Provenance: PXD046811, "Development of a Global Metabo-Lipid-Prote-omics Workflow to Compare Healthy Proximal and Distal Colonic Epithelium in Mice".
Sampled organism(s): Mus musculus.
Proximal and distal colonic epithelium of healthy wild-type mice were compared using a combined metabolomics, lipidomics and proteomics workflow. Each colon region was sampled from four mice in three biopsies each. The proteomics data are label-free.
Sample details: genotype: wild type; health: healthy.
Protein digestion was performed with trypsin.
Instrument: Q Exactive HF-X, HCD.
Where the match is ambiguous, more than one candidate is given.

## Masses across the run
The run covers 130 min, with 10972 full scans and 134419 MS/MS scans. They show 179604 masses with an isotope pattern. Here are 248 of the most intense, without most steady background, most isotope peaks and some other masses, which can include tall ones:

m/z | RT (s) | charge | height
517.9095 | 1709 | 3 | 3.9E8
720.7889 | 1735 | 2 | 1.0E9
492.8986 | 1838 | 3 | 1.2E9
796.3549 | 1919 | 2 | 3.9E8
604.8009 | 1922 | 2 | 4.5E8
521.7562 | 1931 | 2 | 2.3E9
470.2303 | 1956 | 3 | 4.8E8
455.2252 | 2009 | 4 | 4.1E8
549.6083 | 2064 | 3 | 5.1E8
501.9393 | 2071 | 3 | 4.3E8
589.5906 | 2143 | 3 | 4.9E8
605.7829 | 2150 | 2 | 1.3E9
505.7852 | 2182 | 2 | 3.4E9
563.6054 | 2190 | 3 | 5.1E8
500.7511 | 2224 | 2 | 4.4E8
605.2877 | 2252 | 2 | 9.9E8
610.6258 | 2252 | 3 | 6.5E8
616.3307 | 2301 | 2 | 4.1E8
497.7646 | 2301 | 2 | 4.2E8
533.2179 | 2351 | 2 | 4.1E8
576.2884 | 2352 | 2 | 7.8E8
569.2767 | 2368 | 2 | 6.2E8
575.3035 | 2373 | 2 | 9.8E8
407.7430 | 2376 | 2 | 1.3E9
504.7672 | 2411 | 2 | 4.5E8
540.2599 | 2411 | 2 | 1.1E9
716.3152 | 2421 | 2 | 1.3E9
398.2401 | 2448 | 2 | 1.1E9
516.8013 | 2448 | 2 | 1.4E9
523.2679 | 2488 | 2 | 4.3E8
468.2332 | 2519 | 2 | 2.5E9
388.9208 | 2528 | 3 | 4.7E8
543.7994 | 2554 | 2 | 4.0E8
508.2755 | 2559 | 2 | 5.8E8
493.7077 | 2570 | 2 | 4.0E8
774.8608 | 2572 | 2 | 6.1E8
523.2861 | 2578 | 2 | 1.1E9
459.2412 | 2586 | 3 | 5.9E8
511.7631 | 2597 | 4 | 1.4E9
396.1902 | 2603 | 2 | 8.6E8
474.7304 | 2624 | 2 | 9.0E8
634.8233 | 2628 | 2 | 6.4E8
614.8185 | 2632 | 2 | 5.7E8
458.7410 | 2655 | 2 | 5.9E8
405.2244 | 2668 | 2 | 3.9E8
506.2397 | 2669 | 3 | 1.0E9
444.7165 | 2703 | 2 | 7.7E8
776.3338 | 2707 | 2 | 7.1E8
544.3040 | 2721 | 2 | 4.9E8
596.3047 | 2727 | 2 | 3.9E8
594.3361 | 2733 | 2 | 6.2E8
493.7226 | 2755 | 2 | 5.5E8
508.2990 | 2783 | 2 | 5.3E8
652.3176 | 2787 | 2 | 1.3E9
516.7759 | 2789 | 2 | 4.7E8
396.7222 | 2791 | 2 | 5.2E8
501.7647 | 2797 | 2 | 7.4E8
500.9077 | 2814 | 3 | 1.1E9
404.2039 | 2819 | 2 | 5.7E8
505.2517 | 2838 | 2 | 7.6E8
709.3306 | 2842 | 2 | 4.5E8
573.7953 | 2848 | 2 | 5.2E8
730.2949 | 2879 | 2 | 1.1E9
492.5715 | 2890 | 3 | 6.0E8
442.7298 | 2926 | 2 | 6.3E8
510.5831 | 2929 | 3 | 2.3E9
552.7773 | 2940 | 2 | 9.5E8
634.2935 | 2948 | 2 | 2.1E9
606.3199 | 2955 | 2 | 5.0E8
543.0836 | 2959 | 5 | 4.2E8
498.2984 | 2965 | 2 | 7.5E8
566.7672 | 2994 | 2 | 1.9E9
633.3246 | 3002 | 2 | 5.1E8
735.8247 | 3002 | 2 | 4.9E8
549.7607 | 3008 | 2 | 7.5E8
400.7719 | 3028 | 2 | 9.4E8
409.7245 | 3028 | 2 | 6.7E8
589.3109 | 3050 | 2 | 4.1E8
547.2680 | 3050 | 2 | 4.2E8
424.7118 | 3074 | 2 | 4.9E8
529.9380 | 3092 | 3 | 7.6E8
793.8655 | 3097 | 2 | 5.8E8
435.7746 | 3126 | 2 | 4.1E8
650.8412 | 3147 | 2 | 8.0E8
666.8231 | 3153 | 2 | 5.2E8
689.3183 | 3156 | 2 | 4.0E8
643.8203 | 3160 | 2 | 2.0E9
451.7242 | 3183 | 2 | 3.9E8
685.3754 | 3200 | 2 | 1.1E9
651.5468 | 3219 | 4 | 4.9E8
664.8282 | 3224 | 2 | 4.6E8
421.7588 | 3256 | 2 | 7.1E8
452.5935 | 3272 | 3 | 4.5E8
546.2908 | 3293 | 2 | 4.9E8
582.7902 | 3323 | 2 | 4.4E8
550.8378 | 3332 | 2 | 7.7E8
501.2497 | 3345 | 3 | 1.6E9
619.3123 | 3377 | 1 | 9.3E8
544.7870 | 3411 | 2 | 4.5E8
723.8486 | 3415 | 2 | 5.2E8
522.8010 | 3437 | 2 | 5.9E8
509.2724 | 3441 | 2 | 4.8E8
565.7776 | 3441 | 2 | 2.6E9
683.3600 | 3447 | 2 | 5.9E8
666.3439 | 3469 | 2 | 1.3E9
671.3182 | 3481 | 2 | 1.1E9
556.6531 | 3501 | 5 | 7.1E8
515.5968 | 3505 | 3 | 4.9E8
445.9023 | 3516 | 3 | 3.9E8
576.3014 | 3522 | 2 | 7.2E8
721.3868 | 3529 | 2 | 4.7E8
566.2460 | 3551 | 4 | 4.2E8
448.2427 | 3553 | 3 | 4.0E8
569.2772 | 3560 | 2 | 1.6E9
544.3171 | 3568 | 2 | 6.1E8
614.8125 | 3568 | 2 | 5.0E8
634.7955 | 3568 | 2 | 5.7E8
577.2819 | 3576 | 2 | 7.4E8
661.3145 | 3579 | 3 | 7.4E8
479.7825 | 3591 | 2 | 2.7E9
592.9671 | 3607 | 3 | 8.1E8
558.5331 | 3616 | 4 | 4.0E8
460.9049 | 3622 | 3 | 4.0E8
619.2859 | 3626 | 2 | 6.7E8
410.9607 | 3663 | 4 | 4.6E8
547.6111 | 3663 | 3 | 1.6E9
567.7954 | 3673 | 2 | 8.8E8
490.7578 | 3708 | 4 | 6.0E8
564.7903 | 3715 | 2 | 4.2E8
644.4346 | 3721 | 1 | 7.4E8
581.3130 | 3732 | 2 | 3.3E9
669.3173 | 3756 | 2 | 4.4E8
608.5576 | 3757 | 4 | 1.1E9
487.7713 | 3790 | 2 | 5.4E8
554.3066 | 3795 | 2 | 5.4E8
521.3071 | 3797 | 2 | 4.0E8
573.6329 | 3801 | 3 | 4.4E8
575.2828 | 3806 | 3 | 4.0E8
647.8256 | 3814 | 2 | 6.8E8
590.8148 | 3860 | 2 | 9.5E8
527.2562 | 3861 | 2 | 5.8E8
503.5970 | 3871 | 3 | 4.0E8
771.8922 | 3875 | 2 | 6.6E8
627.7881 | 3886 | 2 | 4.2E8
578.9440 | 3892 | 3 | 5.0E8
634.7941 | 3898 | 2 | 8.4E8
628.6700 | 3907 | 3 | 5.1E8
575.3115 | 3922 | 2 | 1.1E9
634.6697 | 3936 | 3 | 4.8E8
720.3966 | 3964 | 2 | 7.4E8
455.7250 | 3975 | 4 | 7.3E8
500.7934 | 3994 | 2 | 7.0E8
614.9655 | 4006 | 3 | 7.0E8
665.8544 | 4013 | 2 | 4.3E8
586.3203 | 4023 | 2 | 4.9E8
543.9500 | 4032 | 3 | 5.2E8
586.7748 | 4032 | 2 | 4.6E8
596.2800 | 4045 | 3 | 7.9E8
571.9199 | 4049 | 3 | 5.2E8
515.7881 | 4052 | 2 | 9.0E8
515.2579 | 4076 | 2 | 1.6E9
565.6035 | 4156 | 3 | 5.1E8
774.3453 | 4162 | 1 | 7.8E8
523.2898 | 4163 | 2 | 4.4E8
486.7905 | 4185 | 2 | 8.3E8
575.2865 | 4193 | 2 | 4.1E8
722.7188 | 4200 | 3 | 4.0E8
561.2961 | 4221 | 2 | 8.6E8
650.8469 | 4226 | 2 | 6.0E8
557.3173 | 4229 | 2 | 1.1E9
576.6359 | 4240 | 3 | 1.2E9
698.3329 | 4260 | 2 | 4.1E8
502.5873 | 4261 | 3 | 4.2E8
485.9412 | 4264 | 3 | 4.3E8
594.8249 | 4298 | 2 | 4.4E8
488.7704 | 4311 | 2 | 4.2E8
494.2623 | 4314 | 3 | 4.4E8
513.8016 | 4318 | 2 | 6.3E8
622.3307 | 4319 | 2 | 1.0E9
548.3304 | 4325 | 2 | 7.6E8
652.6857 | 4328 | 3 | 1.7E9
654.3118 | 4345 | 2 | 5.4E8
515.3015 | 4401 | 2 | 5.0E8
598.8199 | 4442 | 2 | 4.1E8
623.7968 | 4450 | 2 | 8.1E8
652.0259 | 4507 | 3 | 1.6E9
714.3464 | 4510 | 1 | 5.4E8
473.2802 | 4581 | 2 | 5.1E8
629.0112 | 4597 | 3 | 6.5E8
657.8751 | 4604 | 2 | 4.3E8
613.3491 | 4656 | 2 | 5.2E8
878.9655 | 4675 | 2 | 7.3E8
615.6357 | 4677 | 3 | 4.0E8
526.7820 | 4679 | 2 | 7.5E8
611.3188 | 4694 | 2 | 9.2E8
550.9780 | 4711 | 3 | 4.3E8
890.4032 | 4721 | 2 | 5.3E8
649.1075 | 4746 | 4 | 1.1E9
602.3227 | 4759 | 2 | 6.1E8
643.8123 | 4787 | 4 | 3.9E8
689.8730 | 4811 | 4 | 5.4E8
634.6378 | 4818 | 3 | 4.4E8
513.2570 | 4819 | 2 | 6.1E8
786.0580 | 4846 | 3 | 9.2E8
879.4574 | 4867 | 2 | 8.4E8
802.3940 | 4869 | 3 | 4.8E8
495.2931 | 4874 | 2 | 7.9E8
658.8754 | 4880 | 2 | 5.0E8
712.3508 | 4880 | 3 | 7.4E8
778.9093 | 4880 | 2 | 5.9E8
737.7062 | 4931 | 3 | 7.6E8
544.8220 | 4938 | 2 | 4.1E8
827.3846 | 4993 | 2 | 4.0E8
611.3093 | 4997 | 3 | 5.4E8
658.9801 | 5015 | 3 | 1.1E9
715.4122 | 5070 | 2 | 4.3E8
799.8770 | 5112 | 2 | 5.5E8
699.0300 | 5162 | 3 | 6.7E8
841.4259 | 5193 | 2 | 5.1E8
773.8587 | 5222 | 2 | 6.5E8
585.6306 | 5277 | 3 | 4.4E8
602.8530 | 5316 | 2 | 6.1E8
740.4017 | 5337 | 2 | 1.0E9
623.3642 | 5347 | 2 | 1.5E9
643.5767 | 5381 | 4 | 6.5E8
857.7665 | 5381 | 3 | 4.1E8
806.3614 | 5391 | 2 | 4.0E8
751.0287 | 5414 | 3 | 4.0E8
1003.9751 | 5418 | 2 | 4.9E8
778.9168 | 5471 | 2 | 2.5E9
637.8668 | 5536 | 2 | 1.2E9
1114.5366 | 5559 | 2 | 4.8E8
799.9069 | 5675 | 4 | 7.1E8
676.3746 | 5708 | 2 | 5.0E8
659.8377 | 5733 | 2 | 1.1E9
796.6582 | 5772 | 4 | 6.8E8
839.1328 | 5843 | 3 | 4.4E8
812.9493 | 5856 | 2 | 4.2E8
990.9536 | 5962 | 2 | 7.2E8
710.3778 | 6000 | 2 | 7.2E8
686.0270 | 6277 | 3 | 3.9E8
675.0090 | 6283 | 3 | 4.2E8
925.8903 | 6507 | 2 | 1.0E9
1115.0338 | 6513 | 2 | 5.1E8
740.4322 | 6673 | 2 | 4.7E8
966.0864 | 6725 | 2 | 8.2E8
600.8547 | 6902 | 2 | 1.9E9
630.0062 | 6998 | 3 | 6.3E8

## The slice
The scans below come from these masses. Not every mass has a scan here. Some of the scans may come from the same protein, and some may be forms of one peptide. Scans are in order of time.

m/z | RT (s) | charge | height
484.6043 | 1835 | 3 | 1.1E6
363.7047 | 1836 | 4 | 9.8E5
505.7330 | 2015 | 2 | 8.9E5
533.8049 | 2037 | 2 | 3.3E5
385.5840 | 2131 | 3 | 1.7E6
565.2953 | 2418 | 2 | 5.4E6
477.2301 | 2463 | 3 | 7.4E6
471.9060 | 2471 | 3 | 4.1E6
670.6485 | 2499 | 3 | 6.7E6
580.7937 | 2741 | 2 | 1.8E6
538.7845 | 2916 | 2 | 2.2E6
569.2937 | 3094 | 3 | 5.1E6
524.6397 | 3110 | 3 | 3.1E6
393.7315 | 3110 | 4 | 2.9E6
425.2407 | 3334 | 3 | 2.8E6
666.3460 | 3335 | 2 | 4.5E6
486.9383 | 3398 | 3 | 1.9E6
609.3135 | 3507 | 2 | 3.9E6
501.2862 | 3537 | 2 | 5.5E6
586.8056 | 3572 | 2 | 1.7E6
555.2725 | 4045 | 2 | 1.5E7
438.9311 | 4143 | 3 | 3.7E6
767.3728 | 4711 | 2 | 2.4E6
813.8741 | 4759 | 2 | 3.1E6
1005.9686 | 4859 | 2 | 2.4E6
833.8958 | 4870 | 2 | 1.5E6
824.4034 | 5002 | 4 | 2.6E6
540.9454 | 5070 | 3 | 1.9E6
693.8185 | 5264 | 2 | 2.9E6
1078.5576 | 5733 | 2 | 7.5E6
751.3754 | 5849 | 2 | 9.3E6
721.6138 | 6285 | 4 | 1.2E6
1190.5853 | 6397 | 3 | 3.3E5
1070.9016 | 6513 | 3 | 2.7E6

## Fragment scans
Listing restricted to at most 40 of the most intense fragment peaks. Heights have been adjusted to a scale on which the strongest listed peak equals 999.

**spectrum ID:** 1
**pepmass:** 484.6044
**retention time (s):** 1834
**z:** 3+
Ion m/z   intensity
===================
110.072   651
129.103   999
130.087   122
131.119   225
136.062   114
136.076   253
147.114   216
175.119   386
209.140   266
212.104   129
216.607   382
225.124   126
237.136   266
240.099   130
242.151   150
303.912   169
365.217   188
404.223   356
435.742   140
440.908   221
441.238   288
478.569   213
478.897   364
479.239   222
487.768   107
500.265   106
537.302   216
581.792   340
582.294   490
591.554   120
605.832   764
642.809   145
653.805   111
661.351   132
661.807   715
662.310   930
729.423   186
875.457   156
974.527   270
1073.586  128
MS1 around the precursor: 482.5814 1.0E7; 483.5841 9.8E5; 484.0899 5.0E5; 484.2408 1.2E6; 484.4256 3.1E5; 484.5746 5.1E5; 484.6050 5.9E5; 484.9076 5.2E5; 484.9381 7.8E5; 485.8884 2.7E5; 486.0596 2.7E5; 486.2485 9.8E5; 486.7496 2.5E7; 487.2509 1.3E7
Rank 1: IQHVVESVRQEK, 90%
Source protein: Golgb1 protein (Golgb1, B2RWW2)
Annotated peaks: imm(H) = 110.072, y1-H2O+ = 129.103, y1-NH3+ = 130.087, y1+ = 147.114, b2-NH3+ = 225.124, b2+ = 242.151, y10+++ = 404.223, y8++ = 487.768, y9++ = 537.302, y10++ = 605.832, y11-NH3++ = 661.351, y7+ = 875.457, y8+ = 974.527, y9+ = 1073.586

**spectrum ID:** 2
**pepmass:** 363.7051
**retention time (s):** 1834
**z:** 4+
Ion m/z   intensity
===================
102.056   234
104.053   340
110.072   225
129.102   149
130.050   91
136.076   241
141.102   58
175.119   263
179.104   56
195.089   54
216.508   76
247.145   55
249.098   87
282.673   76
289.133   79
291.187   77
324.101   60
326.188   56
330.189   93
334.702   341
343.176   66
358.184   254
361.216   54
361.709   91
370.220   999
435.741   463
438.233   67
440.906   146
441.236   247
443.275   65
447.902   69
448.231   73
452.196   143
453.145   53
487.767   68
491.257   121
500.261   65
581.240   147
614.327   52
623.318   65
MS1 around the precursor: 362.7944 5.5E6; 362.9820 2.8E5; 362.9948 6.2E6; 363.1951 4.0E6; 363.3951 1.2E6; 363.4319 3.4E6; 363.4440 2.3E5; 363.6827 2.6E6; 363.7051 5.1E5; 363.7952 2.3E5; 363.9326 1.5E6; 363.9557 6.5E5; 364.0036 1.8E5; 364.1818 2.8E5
Rank 1: IQHVVESVRQEK, 90%
Source protein: Golgb1 protein (Golgb1, B2RWW2)
Annotated peaks: imm(E) = 102.056, imm(H) = 110.072, y1-H2O+ = 129.102, y5++ = 330.189, y7++ = 438.233, y8++ = 487.767

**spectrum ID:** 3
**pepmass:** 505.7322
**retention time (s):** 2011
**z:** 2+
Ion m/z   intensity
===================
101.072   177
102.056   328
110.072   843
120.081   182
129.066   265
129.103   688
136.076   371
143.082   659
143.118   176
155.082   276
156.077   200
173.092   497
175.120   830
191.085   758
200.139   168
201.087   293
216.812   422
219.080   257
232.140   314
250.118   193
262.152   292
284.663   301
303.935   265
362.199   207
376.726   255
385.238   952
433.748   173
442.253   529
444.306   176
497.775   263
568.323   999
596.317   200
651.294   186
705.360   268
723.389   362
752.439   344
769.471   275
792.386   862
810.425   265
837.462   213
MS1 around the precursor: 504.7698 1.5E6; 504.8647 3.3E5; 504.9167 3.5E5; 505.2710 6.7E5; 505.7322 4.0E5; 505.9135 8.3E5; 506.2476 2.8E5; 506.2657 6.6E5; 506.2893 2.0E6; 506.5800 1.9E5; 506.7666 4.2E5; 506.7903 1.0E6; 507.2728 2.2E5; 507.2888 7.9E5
Rank 1: SMSSLQDSR, 99%
Source protein: Golgb1 protein (Golgb1, B2RWW2)
Annotated peaks: imm(Q) = 101.072, y1+ = 175.120, a2+ = 191.085, b2+ = 219.080, y2+ = 262.152, y6+ = 705.360, y7+ = 792.386

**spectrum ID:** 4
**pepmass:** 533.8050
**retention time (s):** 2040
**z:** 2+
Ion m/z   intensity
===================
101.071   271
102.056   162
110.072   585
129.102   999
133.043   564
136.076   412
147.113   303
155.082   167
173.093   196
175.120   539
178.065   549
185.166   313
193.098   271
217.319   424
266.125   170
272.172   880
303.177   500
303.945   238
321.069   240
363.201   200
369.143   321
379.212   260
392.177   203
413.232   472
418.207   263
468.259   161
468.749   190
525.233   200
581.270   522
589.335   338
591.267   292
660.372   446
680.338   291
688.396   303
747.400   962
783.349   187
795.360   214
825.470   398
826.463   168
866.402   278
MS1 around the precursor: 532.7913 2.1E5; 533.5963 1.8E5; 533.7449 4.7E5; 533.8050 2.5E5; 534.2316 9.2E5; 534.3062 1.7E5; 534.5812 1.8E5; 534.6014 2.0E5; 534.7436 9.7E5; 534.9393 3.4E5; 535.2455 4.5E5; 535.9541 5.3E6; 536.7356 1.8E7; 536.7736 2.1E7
Against scan 1, this peptide measures about 385.20 Da lighter. Shifted by that mass, divided by the ion's charge: that scan's y8+ to 589.335 (y5+ here), y9+ to 688.396 (y6+ here), y10++ to 413.232 (y7++ here).
Rank 1: IQHVVESVR, 99%
Source protein: Golgb1 protein (Golgb1, B2RWW2)
Annotated peaks: imm(Q) = 101.071, imm(E) = 102.056, imm(H) = 110.072, y1+ = 175.120, b3+ = 379.212, y7++ = 413.232, y8-H2O++ = 468.259, y8-NH3++ = 468.749, y5+ = 589.335, y6+ = 688.396, y7+ = 825.470

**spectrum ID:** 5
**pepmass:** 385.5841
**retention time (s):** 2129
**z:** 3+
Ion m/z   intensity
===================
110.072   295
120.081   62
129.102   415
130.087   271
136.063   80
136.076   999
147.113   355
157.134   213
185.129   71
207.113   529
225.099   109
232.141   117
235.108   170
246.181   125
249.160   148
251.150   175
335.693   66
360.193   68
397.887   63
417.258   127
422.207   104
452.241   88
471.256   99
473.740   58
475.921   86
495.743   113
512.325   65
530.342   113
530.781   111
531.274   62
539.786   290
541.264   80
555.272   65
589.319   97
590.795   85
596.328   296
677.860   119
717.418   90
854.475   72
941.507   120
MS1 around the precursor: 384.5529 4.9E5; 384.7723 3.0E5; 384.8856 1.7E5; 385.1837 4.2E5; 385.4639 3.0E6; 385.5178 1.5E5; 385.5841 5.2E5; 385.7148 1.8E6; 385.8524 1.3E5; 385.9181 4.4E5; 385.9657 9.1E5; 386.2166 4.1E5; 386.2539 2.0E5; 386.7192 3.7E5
Rank 1: KLQAALINRK, 90%
Source protein: Golgb1 protein (Golgb1, B2RWW2)
Annotated peaks: y1-H2O+ = 129.102, y1-NH3+ = 130.087, y1+ = 147.113, y3+ = 417.258, b5+ = 512.325, y4+ = 530.342
Probably mixed in: LAYLHSHKDEVVK/4 at m/z 385.46, with b2+ = 185.129, y2+ = 246.181, y5+ = 589.319, y6+ = 717.418, y7+ = 854.475, y8+ = 941.507

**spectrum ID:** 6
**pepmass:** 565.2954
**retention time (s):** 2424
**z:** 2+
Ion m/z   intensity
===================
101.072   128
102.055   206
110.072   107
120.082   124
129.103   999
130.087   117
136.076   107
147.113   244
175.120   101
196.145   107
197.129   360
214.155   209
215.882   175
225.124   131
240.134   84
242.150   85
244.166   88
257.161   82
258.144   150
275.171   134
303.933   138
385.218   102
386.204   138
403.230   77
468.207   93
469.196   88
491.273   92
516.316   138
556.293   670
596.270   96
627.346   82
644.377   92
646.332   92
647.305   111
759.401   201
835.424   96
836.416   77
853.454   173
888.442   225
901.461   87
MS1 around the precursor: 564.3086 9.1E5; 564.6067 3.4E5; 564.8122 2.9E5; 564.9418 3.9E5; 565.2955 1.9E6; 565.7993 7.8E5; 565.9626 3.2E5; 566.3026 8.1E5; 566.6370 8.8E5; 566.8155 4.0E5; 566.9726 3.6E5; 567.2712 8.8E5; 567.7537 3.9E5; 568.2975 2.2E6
Rank 1: QLEDQLQQK, 99%
Source protein: Golgb1 protein (Golgb1, B2RWW2)
Annotated peaks: a1+ = 101.072, imm(E) = 102.055, y1-H2O+ = 129.103, y1-NH3+ = 130.087, y1+ = 147.113, a2+ = 214.155, b2-NH3+ = 225.124, b2+ = 242.150, y2-H2O+ = 257.161, y2-NH3+ = 258.144, y2+ = 275.171, y3-H2O+ = 385.218, y3-NH3+ = 386.204, y3+ = 403.230, b4-H2O+ = 468.207, b4-NH3+ = 469.196, y4+ = 516.316, precursor-H2O++ = 556.293, b5-H2O+ = 596.270, y5-NH3+ = 627.346, y5+ = 644.377, y6+ = 759.401, y7+ = 888.442

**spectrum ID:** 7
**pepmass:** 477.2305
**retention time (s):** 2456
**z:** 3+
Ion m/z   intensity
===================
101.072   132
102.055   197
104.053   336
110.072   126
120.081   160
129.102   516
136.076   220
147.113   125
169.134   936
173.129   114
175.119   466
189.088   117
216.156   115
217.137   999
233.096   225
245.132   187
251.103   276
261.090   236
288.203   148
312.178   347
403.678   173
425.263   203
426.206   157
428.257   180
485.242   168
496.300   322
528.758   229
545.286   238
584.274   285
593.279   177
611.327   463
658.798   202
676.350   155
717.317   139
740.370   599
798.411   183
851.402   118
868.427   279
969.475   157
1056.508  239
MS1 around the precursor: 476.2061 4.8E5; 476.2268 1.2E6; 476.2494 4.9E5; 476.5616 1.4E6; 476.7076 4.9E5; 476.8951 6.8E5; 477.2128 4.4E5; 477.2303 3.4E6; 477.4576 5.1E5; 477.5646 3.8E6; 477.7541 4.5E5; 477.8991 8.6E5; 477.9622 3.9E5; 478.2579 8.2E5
Rank 1: IMESTQEDALHR, 99%
Source protein: Golgb1 protein (Golgb1, B2RWW2)
Annotated peaks: imm(Q) = 101.072, imm(E) = 102.055, imm(M) = 104.053, imm(H) = 110.072, y1+ = 175.119, internal ST = 189.088, a2+ = 217.137, internal ME-CO = 233.096, b2+ = 245.132, internal ME = 261.090, y2+ = 312.178, y3+ = 425.263, y7-NH3++ = 426.206, y8++ = 485.242, y4+ = 496.300, y9++ = 528.758, y10-H2O++ = 584.274, y10++ = 593.279, y5+ = 611.327, y11++ = 658.798, y6+ = 740.370, y7-NH3+ = 851.402, y7+ = 868.427, y8+ = 969.475, y9+ = 1056.508

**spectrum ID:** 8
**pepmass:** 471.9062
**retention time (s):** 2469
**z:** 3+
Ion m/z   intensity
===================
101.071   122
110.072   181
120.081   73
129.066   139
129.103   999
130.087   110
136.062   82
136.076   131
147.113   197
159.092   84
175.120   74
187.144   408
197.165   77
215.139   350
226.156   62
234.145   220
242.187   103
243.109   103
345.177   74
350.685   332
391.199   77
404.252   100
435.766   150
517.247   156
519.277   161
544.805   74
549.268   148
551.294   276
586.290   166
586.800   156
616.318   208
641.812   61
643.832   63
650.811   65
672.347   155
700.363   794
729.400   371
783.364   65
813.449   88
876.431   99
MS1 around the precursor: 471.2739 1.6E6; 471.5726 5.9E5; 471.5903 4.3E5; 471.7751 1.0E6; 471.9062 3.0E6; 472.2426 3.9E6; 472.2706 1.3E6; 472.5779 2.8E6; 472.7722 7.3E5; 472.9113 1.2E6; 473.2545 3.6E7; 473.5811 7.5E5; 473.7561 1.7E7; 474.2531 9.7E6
Rank 1: LEHDKEIWESK, 99%
Source protein: Golgb1 protein (Golgb1, B2RWW2)
Annotated peaks: imm(H) = 110.072, y1-H2O+ = 129.103, y1-NH3+ = 130.087, y1+ = 147.113, imm(W) = 159.092, a2+ = 215.139, y2+ = 234.145, y3-H2O+ = 345.177, y9+++ = 391.199, y4+ = 549.268, y9++ = 586.290, y10-H2O++ = 641.812, y10++ = 650.811
Probably mixed in: AGNAPKDEIDSAVK/3 at m/z 472.24, with b2+ = 129.066, b3+ = 243.109, y4+ = 404.252, y5+ = 519.277, b8+ = 783.364, y8+ = 876.431

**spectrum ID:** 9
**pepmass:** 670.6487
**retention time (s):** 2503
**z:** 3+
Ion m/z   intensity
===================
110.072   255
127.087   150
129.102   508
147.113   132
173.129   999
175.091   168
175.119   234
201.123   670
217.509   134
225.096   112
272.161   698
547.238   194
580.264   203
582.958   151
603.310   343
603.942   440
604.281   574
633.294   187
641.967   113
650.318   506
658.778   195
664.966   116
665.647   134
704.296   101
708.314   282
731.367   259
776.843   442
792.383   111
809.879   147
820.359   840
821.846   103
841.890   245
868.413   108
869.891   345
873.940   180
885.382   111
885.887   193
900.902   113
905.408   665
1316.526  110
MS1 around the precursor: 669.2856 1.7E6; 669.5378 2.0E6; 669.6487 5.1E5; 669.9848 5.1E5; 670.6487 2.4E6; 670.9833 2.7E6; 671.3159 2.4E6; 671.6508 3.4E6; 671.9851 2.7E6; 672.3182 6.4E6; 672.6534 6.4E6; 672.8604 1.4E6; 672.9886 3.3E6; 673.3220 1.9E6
Rank 1: SLAVSHVC[+57.0215]QC[+57.0215]HQGELER, 99%
Source protein: Golgb1 protein (Golgb1, B2RWW2)
Annotated peaks: imm(H) = 110.072, a2+ = 173.129, y1+ = 175.119, b2+ = 201.123, internal SH = 225.096, b3+ = 272.161, y14+++ = 580.264, y5+ = 603.310, y15+++ = 603.942, y15+++ isotope = 604.281, y10++ = 658.778, precursor-NH3+++ = 664.966, y11++ = 708.314, y6+ = 731.367, y12++ = 776.843, y13++ = 820.359, y14++ = 869.891, y15++ = 905.408

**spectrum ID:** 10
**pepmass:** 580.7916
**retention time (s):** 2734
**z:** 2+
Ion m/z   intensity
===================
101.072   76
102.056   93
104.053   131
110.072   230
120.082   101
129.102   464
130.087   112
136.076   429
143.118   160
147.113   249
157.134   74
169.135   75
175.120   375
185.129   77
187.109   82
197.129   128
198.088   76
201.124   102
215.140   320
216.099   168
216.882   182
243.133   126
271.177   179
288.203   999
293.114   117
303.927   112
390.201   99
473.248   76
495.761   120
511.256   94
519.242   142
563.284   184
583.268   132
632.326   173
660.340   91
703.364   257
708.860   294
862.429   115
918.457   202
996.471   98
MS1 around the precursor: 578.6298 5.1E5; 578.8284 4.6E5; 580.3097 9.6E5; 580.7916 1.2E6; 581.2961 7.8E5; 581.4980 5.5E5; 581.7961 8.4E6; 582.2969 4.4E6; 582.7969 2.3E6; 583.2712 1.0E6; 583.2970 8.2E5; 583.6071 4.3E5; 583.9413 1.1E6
Rank 1: ELSQALENEK, 99%
Source protein: Golgb1 protein (Golgb1, B2RWW2)
Annotated peaks: imm(Q) = 101.072, a1+ = 102.056, y1-H2O+ = 129.102, y1-NH3+ = 130.087, y1+ = 147.113, a2+ = 215.140, b2+ = 243.133, y3+ = 390.201, b5-H2O+ = 511.256, y4+ = 519.242, y5+ = 632.326, y6+ = 703.364, y8+ = 918.457, b9-H2O+ = 996.471

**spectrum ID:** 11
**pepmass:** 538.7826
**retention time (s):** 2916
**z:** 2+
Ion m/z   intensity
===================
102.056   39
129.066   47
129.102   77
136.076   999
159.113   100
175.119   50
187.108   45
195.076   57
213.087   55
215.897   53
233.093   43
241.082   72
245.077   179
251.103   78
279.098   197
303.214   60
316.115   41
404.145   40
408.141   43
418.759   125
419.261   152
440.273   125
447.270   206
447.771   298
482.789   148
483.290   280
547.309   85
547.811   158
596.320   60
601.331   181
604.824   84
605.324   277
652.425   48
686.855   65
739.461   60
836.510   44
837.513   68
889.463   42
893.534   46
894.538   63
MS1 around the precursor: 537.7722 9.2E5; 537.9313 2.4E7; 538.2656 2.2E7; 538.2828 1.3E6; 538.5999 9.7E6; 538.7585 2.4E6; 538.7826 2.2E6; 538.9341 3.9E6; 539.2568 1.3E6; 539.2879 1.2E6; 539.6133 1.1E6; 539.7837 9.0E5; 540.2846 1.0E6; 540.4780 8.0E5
Rank 1: STLAAVTEER, 60% / other, 40%
Source protein: Golgb1 protein (Golgb1, B2RWW2), if the peptide is right
Annotated peaks: imm(E) = 102.056, y1+ = 175.119

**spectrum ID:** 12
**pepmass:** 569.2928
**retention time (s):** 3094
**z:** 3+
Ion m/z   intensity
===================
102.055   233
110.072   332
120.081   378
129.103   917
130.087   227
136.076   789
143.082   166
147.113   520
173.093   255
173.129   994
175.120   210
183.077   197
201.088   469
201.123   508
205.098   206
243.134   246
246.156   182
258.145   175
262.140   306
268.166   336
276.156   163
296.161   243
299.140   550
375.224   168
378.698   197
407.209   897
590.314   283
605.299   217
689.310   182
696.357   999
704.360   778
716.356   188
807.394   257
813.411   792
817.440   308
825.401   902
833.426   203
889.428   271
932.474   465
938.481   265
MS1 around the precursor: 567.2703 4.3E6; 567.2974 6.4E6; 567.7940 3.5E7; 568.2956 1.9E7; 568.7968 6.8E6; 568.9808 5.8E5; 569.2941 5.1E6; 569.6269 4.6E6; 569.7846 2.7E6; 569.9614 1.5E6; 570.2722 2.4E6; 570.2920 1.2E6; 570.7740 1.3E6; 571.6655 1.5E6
Rank 1: SLKDQTTDLNNSLEK, 99%
Source protein: Golgb1 protein (Golgb1, B2RWW2)
Annotated peaks: imm(E) = 102.055, y1-H2O+ = 129.103, y1-NH3+ = 130.087, y1+ = 147.113, a2+ = 173.129, b2+ = 201.123, y2-H2O+ = 258.145, y2+ = 276.156, b7-H2O++ = 378.698, y5+ = 590.314, y6+ = 704.360, y7+ = 817.440, b8+ = 889.428, y8+ = 932.474

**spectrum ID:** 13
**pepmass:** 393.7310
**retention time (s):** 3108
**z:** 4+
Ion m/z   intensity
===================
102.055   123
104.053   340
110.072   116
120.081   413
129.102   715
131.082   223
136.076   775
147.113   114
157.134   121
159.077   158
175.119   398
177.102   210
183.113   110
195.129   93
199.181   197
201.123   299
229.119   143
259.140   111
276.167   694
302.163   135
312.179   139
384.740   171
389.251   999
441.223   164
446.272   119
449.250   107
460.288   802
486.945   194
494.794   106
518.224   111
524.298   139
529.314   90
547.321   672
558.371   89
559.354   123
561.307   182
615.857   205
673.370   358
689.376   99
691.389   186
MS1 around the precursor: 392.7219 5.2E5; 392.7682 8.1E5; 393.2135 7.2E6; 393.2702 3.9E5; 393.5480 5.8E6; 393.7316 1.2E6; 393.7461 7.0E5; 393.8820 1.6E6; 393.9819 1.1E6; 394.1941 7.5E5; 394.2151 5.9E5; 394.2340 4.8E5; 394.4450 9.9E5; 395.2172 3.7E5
Rank 1: ILDLEKDKTQLQK, 90%
Source protein: Golgb1 protein (Golgb1, B2RWW2)
Annotated peaks: imm(E) = 102.055, y1-H2O+ = 129.102, y1+ = 147.113, a2+ = 199.181, y11+++ = 449.250, y12+++ = 486.945, y8++ = 494.794, y10++ = 615.857, y11++ = 673.370

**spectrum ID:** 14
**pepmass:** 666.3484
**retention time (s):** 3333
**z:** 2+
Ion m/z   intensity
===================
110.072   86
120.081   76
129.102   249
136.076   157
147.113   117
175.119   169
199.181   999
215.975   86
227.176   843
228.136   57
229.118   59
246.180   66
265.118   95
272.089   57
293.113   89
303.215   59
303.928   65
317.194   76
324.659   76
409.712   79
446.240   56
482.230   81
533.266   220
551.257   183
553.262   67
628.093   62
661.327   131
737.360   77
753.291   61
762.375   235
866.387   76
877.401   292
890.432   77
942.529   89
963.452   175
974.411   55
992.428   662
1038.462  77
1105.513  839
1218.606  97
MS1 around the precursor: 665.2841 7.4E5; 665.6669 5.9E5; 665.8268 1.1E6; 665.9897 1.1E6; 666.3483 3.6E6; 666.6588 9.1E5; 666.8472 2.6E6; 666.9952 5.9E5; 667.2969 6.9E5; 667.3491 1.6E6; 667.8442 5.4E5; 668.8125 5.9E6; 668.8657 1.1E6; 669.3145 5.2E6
Rank 1: ILLDDTQSEAAR, 90%
Source protein: Golgb1 protein (Golgb1, B2RWW2)
Annotated peaks: y1+ = 175.119, a2+ = 199.181, b2+ = 227.176, internal LD = 229.118, y3+ = 317.194, y4+ = 446.240, y5+ = 533.266, y10++ = 553.262, y6+ = 661.327, y7+ = 762.375, y8+ = 877.401, y9-H2O+ = 974.411, y9+ = 992.428, y10+ = 1105.513, y11+ = 1218.606

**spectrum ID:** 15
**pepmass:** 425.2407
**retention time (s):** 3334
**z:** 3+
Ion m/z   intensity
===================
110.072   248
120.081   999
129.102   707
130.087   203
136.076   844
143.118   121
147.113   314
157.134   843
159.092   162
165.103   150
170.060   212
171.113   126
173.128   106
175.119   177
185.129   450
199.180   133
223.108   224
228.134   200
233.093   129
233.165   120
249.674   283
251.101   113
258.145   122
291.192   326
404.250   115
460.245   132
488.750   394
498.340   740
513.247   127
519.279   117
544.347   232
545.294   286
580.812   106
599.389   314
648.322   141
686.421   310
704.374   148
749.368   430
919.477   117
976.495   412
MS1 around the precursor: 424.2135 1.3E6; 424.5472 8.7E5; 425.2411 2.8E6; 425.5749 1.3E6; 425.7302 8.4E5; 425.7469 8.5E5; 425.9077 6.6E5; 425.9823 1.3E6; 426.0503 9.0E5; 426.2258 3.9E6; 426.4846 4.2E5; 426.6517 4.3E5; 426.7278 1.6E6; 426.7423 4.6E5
Rank 1: LALGGLTEDKEK, 99%
Source protein: Golgb1 protein (Golgb1, B2RWW2)
Annotated peaks: y1-H2O+ = 129.102, y1-NH3+ = 130.087, y1+ = 147.113, a2+ = 157.134, b2+ = 185.129, internal LGG = 228.134, y2-H2O+ = 258.145, y3+ = 404.250, y8++ = 460.245, y9++ = 488.750, y4+ = 519.279, y10++ = 545.294, y11++ = 580.812, y5+ = 648.322, y6+ = 749.368, y8+ = 919.477, y9+ = 976.495

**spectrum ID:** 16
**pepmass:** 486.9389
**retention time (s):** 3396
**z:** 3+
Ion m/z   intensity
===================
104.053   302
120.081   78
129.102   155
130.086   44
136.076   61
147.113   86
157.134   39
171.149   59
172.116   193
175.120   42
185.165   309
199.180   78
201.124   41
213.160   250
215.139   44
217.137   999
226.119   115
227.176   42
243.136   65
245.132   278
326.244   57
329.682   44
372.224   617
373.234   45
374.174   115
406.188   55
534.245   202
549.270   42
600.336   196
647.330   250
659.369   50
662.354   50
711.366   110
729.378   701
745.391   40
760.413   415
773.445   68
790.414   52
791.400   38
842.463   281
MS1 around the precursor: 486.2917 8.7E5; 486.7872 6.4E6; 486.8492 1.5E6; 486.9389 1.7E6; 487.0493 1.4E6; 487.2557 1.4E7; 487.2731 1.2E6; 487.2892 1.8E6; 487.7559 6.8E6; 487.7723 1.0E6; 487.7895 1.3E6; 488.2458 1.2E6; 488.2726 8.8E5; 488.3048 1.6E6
Rank 1: LKQAQVEIC[+57.0215]ELK, 90%
Source protein: Golgb1 protein (Golgb1, B2RWW2)
Annotated peaks: y1-H2O+ = 129.102, y1-NH3+ = 130.086, y1+ = 147.113, y4+ = 549.270, y5+ = 662.354, y6+ = 791.400
Probably mixed in: VIIIQAC[+57.0215]R/2 at m/z 486.79, with y1+ = 175.120, b2+ = 213.160, b3+ = 326.244, y3+ = 406.188, y4+ = 534.245, y5+ = 647.330, y6+ = 760.413

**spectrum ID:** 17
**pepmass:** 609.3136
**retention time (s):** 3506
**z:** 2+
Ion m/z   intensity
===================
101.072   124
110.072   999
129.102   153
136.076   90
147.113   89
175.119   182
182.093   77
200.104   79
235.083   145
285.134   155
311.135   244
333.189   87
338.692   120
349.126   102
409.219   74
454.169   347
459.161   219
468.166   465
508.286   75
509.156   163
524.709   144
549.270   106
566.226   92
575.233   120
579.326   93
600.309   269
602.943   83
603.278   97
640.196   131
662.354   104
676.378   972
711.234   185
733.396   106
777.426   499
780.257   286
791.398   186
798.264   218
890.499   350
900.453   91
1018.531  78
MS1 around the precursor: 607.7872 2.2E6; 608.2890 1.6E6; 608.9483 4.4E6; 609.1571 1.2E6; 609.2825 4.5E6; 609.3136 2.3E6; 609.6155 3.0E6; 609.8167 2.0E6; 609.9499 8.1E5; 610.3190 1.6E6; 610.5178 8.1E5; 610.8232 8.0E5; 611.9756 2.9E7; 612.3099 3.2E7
Compared with scan 16, this peptide measures about 241.18 Da lighter. Recurring here: scan 16's y1+, y4+, y5+ and y6+.
Rank 1: QAQVEIC[+57.0215]ELK, 99%
Source protein: Golgb1 protein (Golgb1, B2RWW2)
Annotated peaks: a1+ = 101.072, y1-H2O+ = 129.102, y1+ = 147.113, b2-H2O+ = 182.093, b2+ = 200.104, b3-NH3+ = 311.135, b4-H2O+ = 409.219, y4+ = 549.270, precursor-H2O++ = 600.309, y5+ = 662.354, y6+ = 791.398, y8+ = 1018.531

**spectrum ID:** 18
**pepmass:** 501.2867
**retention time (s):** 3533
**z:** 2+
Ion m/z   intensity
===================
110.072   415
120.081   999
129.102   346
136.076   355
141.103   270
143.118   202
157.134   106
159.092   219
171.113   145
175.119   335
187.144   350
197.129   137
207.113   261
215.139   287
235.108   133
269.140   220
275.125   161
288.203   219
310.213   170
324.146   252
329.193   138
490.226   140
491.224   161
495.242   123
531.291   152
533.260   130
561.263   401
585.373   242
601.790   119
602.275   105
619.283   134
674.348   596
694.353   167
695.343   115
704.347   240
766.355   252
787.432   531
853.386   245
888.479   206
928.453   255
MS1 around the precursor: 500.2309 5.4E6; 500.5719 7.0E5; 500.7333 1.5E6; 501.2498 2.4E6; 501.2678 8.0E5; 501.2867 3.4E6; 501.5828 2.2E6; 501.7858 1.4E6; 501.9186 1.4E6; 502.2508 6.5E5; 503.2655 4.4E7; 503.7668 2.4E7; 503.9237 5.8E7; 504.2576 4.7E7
Rank 1: LTILQEER, 99%
Source protein: Golgb1 protein (Golgb1, B2RWW2)
Annotated peaks: y1+ = 175.119, a2+ = 187.144, b2-H2O+ = 197.129, b2+ = 215.139, b3-H2O+ = 310.213, y4+ = 561.263, y5+ = 674.348, y6+ = 787.432, y7+ = 888.479

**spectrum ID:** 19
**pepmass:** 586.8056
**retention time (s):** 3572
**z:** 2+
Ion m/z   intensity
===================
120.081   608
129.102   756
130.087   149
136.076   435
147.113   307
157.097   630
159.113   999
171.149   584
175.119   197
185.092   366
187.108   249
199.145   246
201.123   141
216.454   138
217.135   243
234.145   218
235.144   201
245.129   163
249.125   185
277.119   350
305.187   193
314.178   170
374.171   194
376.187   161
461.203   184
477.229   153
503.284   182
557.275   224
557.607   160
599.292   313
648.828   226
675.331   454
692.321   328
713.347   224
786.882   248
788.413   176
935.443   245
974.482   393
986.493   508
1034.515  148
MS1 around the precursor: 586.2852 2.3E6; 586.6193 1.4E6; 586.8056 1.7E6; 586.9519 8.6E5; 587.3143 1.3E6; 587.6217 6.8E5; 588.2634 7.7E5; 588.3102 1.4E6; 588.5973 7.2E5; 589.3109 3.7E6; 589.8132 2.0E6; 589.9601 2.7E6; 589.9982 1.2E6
Rank 1: SVGGSFYLQSK, 90%
Source protein: Mitochondrial import inner membrane translocase subunit TIM16 (Pam16, Q9CQV1)
Annotated peaks: imm(F) = 120.081, y1-H2O+ = 129.102, y1-NH3+ = 130.087, imm(Y) = 136.076, y1+ = 147.113, a2+ = 159.113, b2+ = 187.108, y2+ = 234.145, y9+ = 986.493
Probably mixed in: SPFEVYVDKSQGDASK/3 at m/z 586.29, with b2+ = 185.092, b4+ = 461.203, y5+ = 477.229, y7+ = 692.321, y9+ = 935.443, y10+ = 1034.515

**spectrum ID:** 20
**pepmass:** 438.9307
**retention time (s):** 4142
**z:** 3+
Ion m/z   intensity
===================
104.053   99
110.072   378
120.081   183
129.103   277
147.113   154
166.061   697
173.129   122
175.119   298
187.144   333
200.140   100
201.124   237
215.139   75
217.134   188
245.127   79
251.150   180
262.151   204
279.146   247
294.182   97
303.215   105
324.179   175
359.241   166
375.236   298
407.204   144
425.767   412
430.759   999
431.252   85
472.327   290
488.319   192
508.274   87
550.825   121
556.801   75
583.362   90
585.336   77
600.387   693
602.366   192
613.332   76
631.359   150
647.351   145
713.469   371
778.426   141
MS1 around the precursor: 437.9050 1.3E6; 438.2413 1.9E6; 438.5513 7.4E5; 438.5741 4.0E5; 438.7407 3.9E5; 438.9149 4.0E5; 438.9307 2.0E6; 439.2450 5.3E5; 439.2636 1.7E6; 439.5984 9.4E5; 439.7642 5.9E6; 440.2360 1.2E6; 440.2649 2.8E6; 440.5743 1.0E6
Rank 1: TLKEQLNLLSR, 99%
Source protein: Golgb1 protein (Golgb1, B2RWW2)
Annotated peaks: y1+ = 175.119, a2+ = 187.144, b2+ = 215.139, y2-NH3+ = 245.127, y2+ = 262.151, y3+ = 375.236, y4+ = 488.319, y9++ = 550.825, y5-NH3+ = 585.336, y5+ = 602.366

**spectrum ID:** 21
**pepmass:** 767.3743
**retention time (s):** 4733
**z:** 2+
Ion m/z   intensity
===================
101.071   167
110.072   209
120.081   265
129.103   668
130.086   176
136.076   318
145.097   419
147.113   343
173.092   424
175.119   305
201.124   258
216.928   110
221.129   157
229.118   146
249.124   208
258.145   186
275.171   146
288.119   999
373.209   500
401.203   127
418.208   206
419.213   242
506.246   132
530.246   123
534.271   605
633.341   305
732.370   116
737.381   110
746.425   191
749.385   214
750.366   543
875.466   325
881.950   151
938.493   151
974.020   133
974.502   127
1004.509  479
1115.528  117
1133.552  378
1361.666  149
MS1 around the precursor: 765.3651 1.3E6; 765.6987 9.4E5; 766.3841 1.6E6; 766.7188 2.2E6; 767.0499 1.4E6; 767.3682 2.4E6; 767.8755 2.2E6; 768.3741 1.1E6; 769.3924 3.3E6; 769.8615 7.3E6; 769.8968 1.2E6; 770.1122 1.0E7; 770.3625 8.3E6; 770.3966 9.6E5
Rank 1: TADLEEELVC[+57.0215]VQK, 99%
Source protein: Golgb1 protein (Golgb1, B2RWW2)
Annotated peaks: imm(Q) = 101.071, y1-H2O+ = 129.103, y1-NH3+ = 130.086, a2+ = 145.097, y1+ = 147.113, b2+ = 173.092, internal DL-CO = 201.124, internal DL = 229.118, y2-NH3+ = 258.145, y2+ = 275.171, b3+ = 288.119, a4+ = 373.209, b4+ = 401.203, b5+ = 530.246, y4+ = 534.271, y5+ = 633.341, y6+ = 746.425, y7+ = 875.466, y8+ = 1004.509, y9+ = 1133.552, y11+ = 1361.666

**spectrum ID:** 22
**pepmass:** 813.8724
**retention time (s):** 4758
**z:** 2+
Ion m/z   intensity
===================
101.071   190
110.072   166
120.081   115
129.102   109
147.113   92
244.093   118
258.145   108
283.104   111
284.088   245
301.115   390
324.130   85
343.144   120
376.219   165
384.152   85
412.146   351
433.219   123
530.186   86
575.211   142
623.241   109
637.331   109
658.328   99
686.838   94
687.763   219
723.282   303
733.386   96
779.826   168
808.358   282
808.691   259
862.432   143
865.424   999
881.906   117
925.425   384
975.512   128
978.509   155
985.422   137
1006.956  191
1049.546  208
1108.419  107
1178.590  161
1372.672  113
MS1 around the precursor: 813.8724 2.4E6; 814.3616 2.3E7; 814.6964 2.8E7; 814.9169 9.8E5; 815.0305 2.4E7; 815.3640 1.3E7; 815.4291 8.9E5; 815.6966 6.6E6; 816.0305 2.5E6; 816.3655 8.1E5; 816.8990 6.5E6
Rank 1: FSC[+57.0215]EQLETDLAASR, 60% / other, 40%
Source protein: Golgb1 protein (Golgb1, B2RWW2), if the peptide is right
Annotated peaks: imm(Q) = 101.071, imm(F) = 120.081, y7+ = 733.386, y8+ = 862.432, y9+ = 975.512
Probably mixed in: QGDQYSC[+57.0215]MVGHEALPMNFTQK/3 at m/z 814.36, with y1+ = 147.113, b3+ = 301.115, y3+ = 376.219, y5+ = 637.331, y7+ = 865.424, y8+ = 978.509, y9+ = 1049.546, y10+ = 1178.590, y12+ = 1372.672

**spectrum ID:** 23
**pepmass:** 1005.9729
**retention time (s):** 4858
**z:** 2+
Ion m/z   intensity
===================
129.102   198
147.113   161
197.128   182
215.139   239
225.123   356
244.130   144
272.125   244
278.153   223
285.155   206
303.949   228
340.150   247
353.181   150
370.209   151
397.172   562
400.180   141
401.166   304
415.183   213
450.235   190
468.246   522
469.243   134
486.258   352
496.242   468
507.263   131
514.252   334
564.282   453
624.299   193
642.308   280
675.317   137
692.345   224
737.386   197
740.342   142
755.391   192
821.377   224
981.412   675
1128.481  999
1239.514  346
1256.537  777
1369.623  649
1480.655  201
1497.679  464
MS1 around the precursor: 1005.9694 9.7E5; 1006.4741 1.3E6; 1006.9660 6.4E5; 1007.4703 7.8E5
Rank 1: ELDGVQLQFC[+57.0215]EQGTQMK, 99%
Source protein: Golgb1 protein (Golgb1, B2RWW2)
Annotated peaks: y1-H2O+ = 129.102, y1+ = 147.113, a2+ = 215.139, b2-H2O+ = 225.123, internal DGV = 272.125, y2+ = 278.153, internal GVQ = 285.155, b3-H2O+ = 340.150, internal QLQ = 370.209, b4-H2O+ = 397.172, internal DGVQ = 400.180, b4+ = 415.183, a5+ = 486.258, b5-H2O+ = 496.242, y4+ = 507.263, b5+ = 514.252, y5+ = 564.282, b6-H2O+ = 624.299, b6+ = 642.308, y6-NH3+ = 675.317, y6+ = 692.345, b7-H2O+ = 737.386, y12-H2O++ = 740.342, b7+ = 755.391, y7+ = 821.377, y8+ = 981.412, y9+ = 1128.481, y10-NH3+ = 1239.514, y10+ = 1256.537, y11+ = 1369.623, y12-NH3+ = 1480.655, y12+ = 1497.679

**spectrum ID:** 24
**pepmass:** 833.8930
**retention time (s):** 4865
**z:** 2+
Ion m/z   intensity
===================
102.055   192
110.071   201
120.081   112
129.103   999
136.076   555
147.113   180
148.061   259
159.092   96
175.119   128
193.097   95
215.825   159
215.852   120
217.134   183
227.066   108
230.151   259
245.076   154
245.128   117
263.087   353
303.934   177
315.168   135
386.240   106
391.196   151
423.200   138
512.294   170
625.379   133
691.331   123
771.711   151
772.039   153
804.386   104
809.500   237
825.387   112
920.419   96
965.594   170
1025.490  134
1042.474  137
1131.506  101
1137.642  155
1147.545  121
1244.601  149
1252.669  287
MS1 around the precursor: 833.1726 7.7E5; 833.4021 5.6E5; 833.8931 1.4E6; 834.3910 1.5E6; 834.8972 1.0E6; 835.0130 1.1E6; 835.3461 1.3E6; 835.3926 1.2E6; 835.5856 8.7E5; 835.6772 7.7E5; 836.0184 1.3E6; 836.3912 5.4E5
Rank 1: [+43.0058]-ELHLNDNPMGDAGLK, 35% / other, 65%
Source protein: Ribonuclease inhibitor (Rnh1, Q91VI7), if the peptide is right
Annotated peaks: imm(E) = 102.055, imm(H) = 110.071, y1-H2O+ = 129.103, y1+ = 147.113, b3+ = 423.200, precursor-NH3++ = 825.387, y11+ = 1131.506, y12+ = 1244.601

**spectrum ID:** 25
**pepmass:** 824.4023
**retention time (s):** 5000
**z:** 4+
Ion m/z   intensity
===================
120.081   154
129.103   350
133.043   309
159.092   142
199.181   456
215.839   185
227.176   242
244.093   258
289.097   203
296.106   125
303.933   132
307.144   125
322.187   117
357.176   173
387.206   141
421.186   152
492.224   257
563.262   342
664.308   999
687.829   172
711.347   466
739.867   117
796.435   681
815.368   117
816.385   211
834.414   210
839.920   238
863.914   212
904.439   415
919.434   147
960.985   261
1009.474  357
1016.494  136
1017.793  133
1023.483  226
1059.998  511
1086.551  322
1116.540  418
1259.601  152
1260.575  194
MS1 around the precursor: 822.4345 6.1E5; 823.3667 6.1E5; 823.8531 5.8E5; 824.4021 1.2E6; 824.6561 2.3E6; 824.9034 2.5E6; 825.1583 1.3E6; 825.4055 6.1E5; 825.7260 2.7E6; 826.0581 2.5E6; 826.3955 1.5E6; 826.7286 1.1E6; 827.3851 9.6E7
Rank 1: ILC[+57.0215]QGLKDSAC[+57.0215]QLESLKLENC[+57.0215]GITAANC[+57.0215]K, 99%
Source protein: Ribonuclease inhibitor (Rnh1, Q91VI7)
Annotated peaks: y1-H2O+ = 129.103, imm(C(cam)) = 133.043, a2+ = 199.181, b2+ = 227.176, internal EN = 244.093, internal C[+57.0215]Q = 289.097, y2+ = 307.144, internal LEN = 357.176, b3+ = 387.206, y3+ = 421.186, y4+ = 492.224, y5+ = 563.262, y6+ = 664.308, b12++ = 687.829, y13++ = 739.867, b7-NH3+ = 796.435, y8+ = 834.414, y15++ = 839.920, y16++ = 904.439, y17++ = 960.985, y18-NH3++ = 1016.494, y27+++ = 1023.483, b10+ = 1086.551, b22++ = 1259.601

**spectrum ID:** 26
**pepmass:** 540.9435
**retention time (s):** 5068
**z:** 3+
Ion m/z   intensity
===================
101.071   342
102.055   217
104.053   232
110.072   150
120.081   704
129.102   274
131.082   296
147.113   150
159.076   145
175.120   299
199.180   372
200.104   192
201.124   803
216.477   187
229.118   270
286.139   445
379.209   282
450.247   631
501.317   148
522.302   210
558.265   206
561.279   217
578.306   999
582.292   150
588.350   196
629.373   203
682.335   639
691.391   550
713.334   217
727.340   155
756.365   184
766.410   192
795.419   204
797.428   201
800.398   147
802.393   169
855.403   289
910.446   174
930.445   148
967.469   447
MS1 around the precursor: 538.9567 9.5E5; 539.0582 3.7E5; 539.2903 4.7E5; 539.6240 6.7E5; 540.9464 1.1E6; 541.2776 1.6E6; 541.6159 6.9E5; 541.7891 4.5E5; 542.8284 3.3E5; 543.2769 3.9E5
Rank 1: ENKDLMAQIQAFGR, 90%
Source protein: Golgb1 protein (Golgb1, B2RWW2)
Annotated peaks: imm(Q) = 101.071, a1+ = 102.055, imm(M) = 104.053, imm(F) = 120.081, y1+ = 175.120, y3+ = 379.209, y4+ = 450.247, y5-NH3+ = 561.279, y5+ = 578.306, b5-H2O+ = 582.292, y6+ = 691.391, b6-H2O+ = 713.334, b8+ = 930.445

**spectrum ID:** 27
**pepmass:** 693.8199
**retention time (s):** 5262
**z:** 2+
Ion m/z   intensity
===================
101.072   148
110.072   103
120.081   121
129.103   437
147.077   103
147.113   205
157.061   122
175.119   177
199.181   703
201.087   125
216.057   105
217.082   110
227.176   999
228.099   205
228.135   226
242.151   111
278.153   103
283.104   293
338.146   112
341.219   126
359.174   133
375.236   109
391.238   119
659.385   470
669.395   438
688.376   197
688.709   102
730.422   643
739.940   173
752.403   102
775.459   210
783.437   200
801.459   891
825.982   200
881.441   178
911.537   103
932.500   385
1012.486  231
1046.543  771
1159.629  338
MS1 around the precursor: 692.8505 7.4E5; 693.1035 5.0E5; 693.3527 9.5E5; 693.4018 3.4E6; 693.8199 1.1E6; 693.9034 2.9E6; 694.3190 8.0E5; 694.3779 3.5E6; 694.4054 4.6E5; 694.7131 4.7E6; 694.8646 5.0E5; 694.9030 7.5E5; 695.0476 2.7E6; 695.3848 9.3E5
Rank 1: SSAEMEDFVLMK, 90%
Source protein: Golgb1 protein (Golgb1, B2RWW2)
Annotated peaks: imm(F) = 120.081, y1-H2O+ = 129.103, a2+ = 147.077, y1+ = 147.113, b2-H2O+ = 157.061, b3-H2O+ = 228.099, y2+ = 278.153, y3+ = 391.238, y6+ = 752.403, y7+ = 881.441, y8+ = 1012.486

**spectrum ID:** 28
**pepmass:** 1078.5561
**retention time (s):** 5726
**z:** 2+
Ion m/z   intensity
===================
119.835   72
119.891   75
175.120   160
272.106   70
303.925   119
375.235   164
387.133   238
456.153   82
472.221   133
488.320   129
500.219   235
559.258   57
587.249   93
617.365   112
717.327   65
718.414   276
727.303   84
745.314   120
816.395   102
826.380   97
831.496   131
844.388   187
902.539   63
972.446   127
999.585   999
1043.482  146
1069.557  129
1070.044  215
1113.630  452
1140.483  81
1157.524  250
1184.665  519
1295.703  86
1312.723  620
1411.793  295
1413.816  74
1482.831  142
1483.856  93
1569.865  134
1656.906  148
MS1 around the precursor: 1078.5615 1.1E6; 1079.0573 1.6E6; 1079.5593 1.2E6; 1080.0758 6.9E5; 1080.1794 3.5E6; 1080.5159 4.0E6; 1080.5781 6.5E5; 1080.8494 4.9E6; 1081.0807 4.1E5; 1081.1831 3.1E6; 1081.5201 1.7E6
Rank 1: C[+39.9949]KDISSAVQANPALTELSLR, 75% / other, 25%
Source protein: Ribonuclease inhibitor (Rnh1, Q91VI7), if the peptide is right
Annotated peaks: y1+ = 175.120, b2+ = 272.106, y3+ = 375.235, b3+ = 387.133, a4+ = 472.221, y4+ = 488.320, b4+ = 500.219, a5+ = 559.258, b5+ = 587.249, y5+ = 617.365, a7+ = 717.327, y6+ = 718.414, b7-H2O+ = 727.303, b7+ = 745.314, a8+ = 816.395, b8-H2O+ = 826.380, y7+ = 831.496, b8+ = 844.388, y8+ = 902.539, b9+ = 972.446, y9+ = 999.585, b10+ = 1043.482, precursor-H2O++ = 1069.557, precursor-NH3++ = 1070.044, y10+ = 1113.630, b11+ = 1157.524, y11+ = 1184.665, y12-NH3+ = 1295.703, y12+ = 1312.723, y13+ = 1411.793, y14+ = 1482.831, y15+ = 1569.865, y16+ = 1656.906

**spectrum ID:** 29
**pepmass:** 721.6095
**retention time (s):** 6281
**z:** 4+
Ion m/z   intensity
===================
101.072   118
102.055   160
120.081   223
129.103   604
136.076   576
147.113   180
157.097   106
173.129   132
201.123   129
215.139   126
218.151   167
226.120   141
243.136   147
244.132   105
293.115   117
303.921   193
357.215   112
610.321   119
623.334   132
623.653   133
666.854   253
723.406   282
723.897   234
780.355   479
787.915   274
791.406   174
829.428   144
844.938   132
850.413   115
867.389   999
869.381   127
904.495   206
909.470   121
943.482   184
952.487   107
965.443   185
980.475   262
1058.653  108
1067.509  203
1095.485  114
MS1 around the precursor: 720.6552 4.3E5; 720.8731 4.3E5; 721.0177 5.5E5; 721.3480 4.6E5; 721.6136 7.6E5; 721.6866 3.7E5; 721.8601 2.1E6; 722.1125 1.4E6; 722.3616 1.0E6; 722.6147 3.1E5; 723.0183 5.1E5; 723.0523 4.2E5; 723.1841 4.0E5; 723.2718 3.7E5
Rank 1: DKLIAEMDRFLLENQSLSGSC[+57.0215]ESLK, 99%
Source protein: Golgb1 protein (Golgb1, B2RWW2)
Annotated peaks: imm(Q) = 101.072, imm(E) = 102.055, imm(F) = 120.081, y1-H2O+ = 129.103, y1+ = 147.113, internal SL-CO = 173.129, internal SL = 201.123, internal LE-CO = 215.139, b2-H2O+ = 226.120, internal LE = 243.136, b2+ = 244.132, b3+ = 357.215, b10++ = 610.321, b11++ = 666.854, b12++ = 723.406, y7+ = 780.355, b13++ = 787.915, b14++ = 844.938, y8+ = 867.389, b16-H2O++ = 943.482, b16++ = 952.487, y9+ = 980.475, y10+ = 1067.509

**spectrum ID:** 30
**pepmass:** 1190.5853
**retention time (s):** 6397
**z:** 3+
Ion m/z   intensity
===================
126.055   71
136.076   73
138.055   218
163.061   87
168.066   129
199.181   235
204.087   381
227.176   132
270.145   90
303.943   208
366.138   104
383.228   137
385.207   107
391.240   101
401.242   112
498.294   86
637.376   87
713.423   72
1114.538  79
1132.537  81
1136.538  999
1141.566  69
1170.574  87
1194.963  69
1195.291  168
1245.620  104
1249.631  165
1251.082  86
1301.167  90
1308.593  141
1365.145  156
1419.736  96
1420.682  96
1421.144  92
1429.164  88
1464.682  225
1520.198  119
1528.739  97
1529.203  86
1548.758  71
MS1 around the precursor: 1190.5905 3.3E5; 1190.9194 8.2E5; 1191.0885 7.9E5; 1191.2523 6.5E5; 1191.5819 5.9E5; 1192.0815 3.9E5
Rank 1: LISSLQAQLDQSEQASQLDKSSAEMEDFVLMK, 90%
Source protein: Golgb1 protein (Golgb1, B2RWW2)
Annotated peaks: a2+ = 199.181, b2+ = 227.176, b4-H2O+ = 383.228, y3+ = 391.240, b4+ = 401.242, y5+ = 637.376, b7+ = 713.423, b22-H2O++ = 1170.574, y22++ = 1251.082, y23++ = 1308.593, y24++ = 1365.145, y25++ = 1429.164, y26++ = 1464.682, y27-NH3++ = 1520.198, y27++ = 1528.739

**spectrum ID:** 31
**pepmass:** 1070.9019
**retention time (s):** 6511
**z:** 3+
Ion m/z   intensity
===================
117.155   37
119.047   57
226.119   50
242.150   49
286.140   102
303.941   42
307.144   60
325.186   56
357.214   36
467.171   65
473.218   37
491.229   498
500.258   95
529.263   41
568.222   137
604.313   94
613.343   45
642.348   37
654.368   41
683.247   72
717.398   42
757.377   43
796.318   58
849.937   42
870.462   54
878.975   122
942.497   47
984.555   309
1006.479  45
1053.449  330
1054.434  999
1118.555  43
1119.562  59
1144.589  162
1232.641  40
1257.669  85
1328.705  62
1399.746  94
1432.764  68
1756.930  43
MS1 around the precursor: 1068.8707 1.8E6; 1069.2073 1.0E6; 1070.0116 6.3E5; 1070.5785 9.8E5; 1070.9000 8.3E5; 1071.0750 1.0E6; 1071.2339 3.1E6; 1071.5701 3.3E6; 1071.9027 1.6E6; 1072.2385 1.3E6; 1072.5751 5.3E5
Rank 1: ASLQELDLSSNKLGNAGIAALC[+57.0215]PGLLLPSC[+57.0215]K, 90%
Source protein: Ribonuclease inhibitor (Rnh1, Q91VI7)
Annotated peaks: internal AGI = 242.150, y2+ = 307.144, y4-H2O+ = 473.218, y4+ = 491.229, b5+ = 529.263, y5+ = 604.313, b6+ = 642.348, y6+ = 717.398, b7+ = 757.377, b17++ = 849.937, b8+ = 870.462, y9+ = 984.555, y10+ = 1144.589, y11+ = 1257.669, y12+ = 1328.705, b13+ = 1399.746
Probably mixed in: GLDVPQVSLIINYDLPNNR/2 at m/z 1070.58, with b3+ = 286.140, y4+ = 500.258, y5+ = 613.343, y9+ = 1118.555

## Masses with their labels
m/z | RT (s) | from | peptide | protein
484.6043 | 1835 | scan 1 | IQHVVESVRQEK | Golgb1
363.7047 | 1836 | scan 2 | IQHVVESVRQEK | Golgb1
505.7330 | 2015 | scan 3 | SMSSLQDSR | Golgb1
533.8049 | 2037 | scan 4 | IQHVVESVR | Golgb1
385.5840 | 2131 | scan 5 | KLQAALINRK | Golgb1
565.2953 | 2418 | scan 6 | QLEDQLQQK | Golgb1
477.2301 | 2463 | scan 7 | IMESTQEDALHR | Golgb1
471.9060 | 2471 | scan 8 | LEHDKEIWESK | Golgb1
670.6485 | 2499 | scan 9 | SLAVSHVC[+57.0215]QC[+57.0215]HQGELER | Golgb1
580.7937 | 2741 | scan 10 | ELSQALENEK | Golgb1
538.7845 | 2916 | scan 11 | STLAAVTEER (uncertain) | Golgb1, if the peptide is right
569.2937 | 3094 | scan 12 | SLKDQTTDLNNSLEK | Golgb1
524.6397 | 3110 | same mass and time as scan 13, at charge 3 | ILDLEKDKTQLQK | Golgb1
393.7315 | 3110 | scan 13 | ILDLEKDKTQLQK | Golgb1
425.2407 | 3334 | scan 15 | LALGGLTEDKEK | Golgb1
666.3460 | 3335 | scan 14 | ILLDDTQSEAAR | Golgb1
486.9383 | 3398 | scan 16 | LKQAQVEIC[+57.0215]ELK | Golgb1
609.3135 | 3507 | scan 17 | QAQVEIC[+57.0215]ELK | Golgb1
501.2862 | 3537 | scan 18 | LTILQEER | Golgb1
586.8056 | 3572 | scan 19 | SVGGSFYLQSK | Pam16
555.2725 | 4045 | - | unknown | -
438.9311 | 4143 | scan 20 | TLKEQLNLLSR | Golgb1
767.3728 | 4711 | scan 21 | TADLEEELVC[+57.0215]VQK | Golgb1
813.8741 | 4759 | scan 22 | FSC[+57.0215]EQLETDLAASR (uncertain) | Golgb1, if the peptide is right
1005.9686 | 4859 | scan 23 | ELDGVQLQFC[+57.0215]EQGTQMK | Golgb1
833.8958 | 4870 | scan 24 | [+43.0058]-ELHLNDNPMGDAGLK (only a guess) | Rnh1, if the peptide is right
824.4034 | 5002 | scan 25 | ILC[+57.0215]QGLKDSAC[+57.0215]QLESLKLENC[+57.0215]GITAANC[+57.0215]K | Rnh1
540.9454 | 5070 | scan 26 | ENKDLMAQIQAFGR | Golgb1
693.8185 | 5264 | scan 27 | SSAEMEDFVLMK | Golgb1
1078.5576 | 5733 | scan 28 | C[+39.9949]KDISSAVQANPALTELSLR (uncertain) | Rnh1, if the peptide is right
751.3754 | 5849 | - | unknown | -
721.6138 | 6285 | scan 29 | DKLIAEMDRFLLENQSLSGSC[+57.0215]ESLK | Golgb1
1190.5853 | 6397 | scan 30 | LISSLQAQLDQSEQASQLDKSSAEMEDFVLMK | Golgb1
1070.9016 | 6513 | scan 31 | ASLQELDLSSNKLGNAGIAALC[+57.0215]PGLLLPSC[+57.0215]K | Rnh1

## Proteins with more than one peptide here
- Scans 1, 2, 3, 4, 5, 6, 7, 8, 9, 10, 12, 13, 14, 15, 16, 17, 18, 20, 21, 23, 26, 27, 29 and 30: 23 peptides of Golgb1 protein (Golgb1, B2RWW2). These scans cover residues 45-56, 161-192, 430-438, 673-689, 819-835, 931-941, 988-997, 1160-1172, 1443-1454, 1530-1574, 1621-1632, 1849-1858, 2070-2081, 2245-2255, 2304-2318, 2636-2648 and 2706-2728 of its 3238 residues. Scans 11 and 22 may belong here too.
- Scans 25 and 31: 2 peptides of Ribonuclease inhibitor (Rnh1, Q91VI7). These scans cover residues 184-212 and 222-252 of its 456 residues. Scans 24 and 28 may belong here too.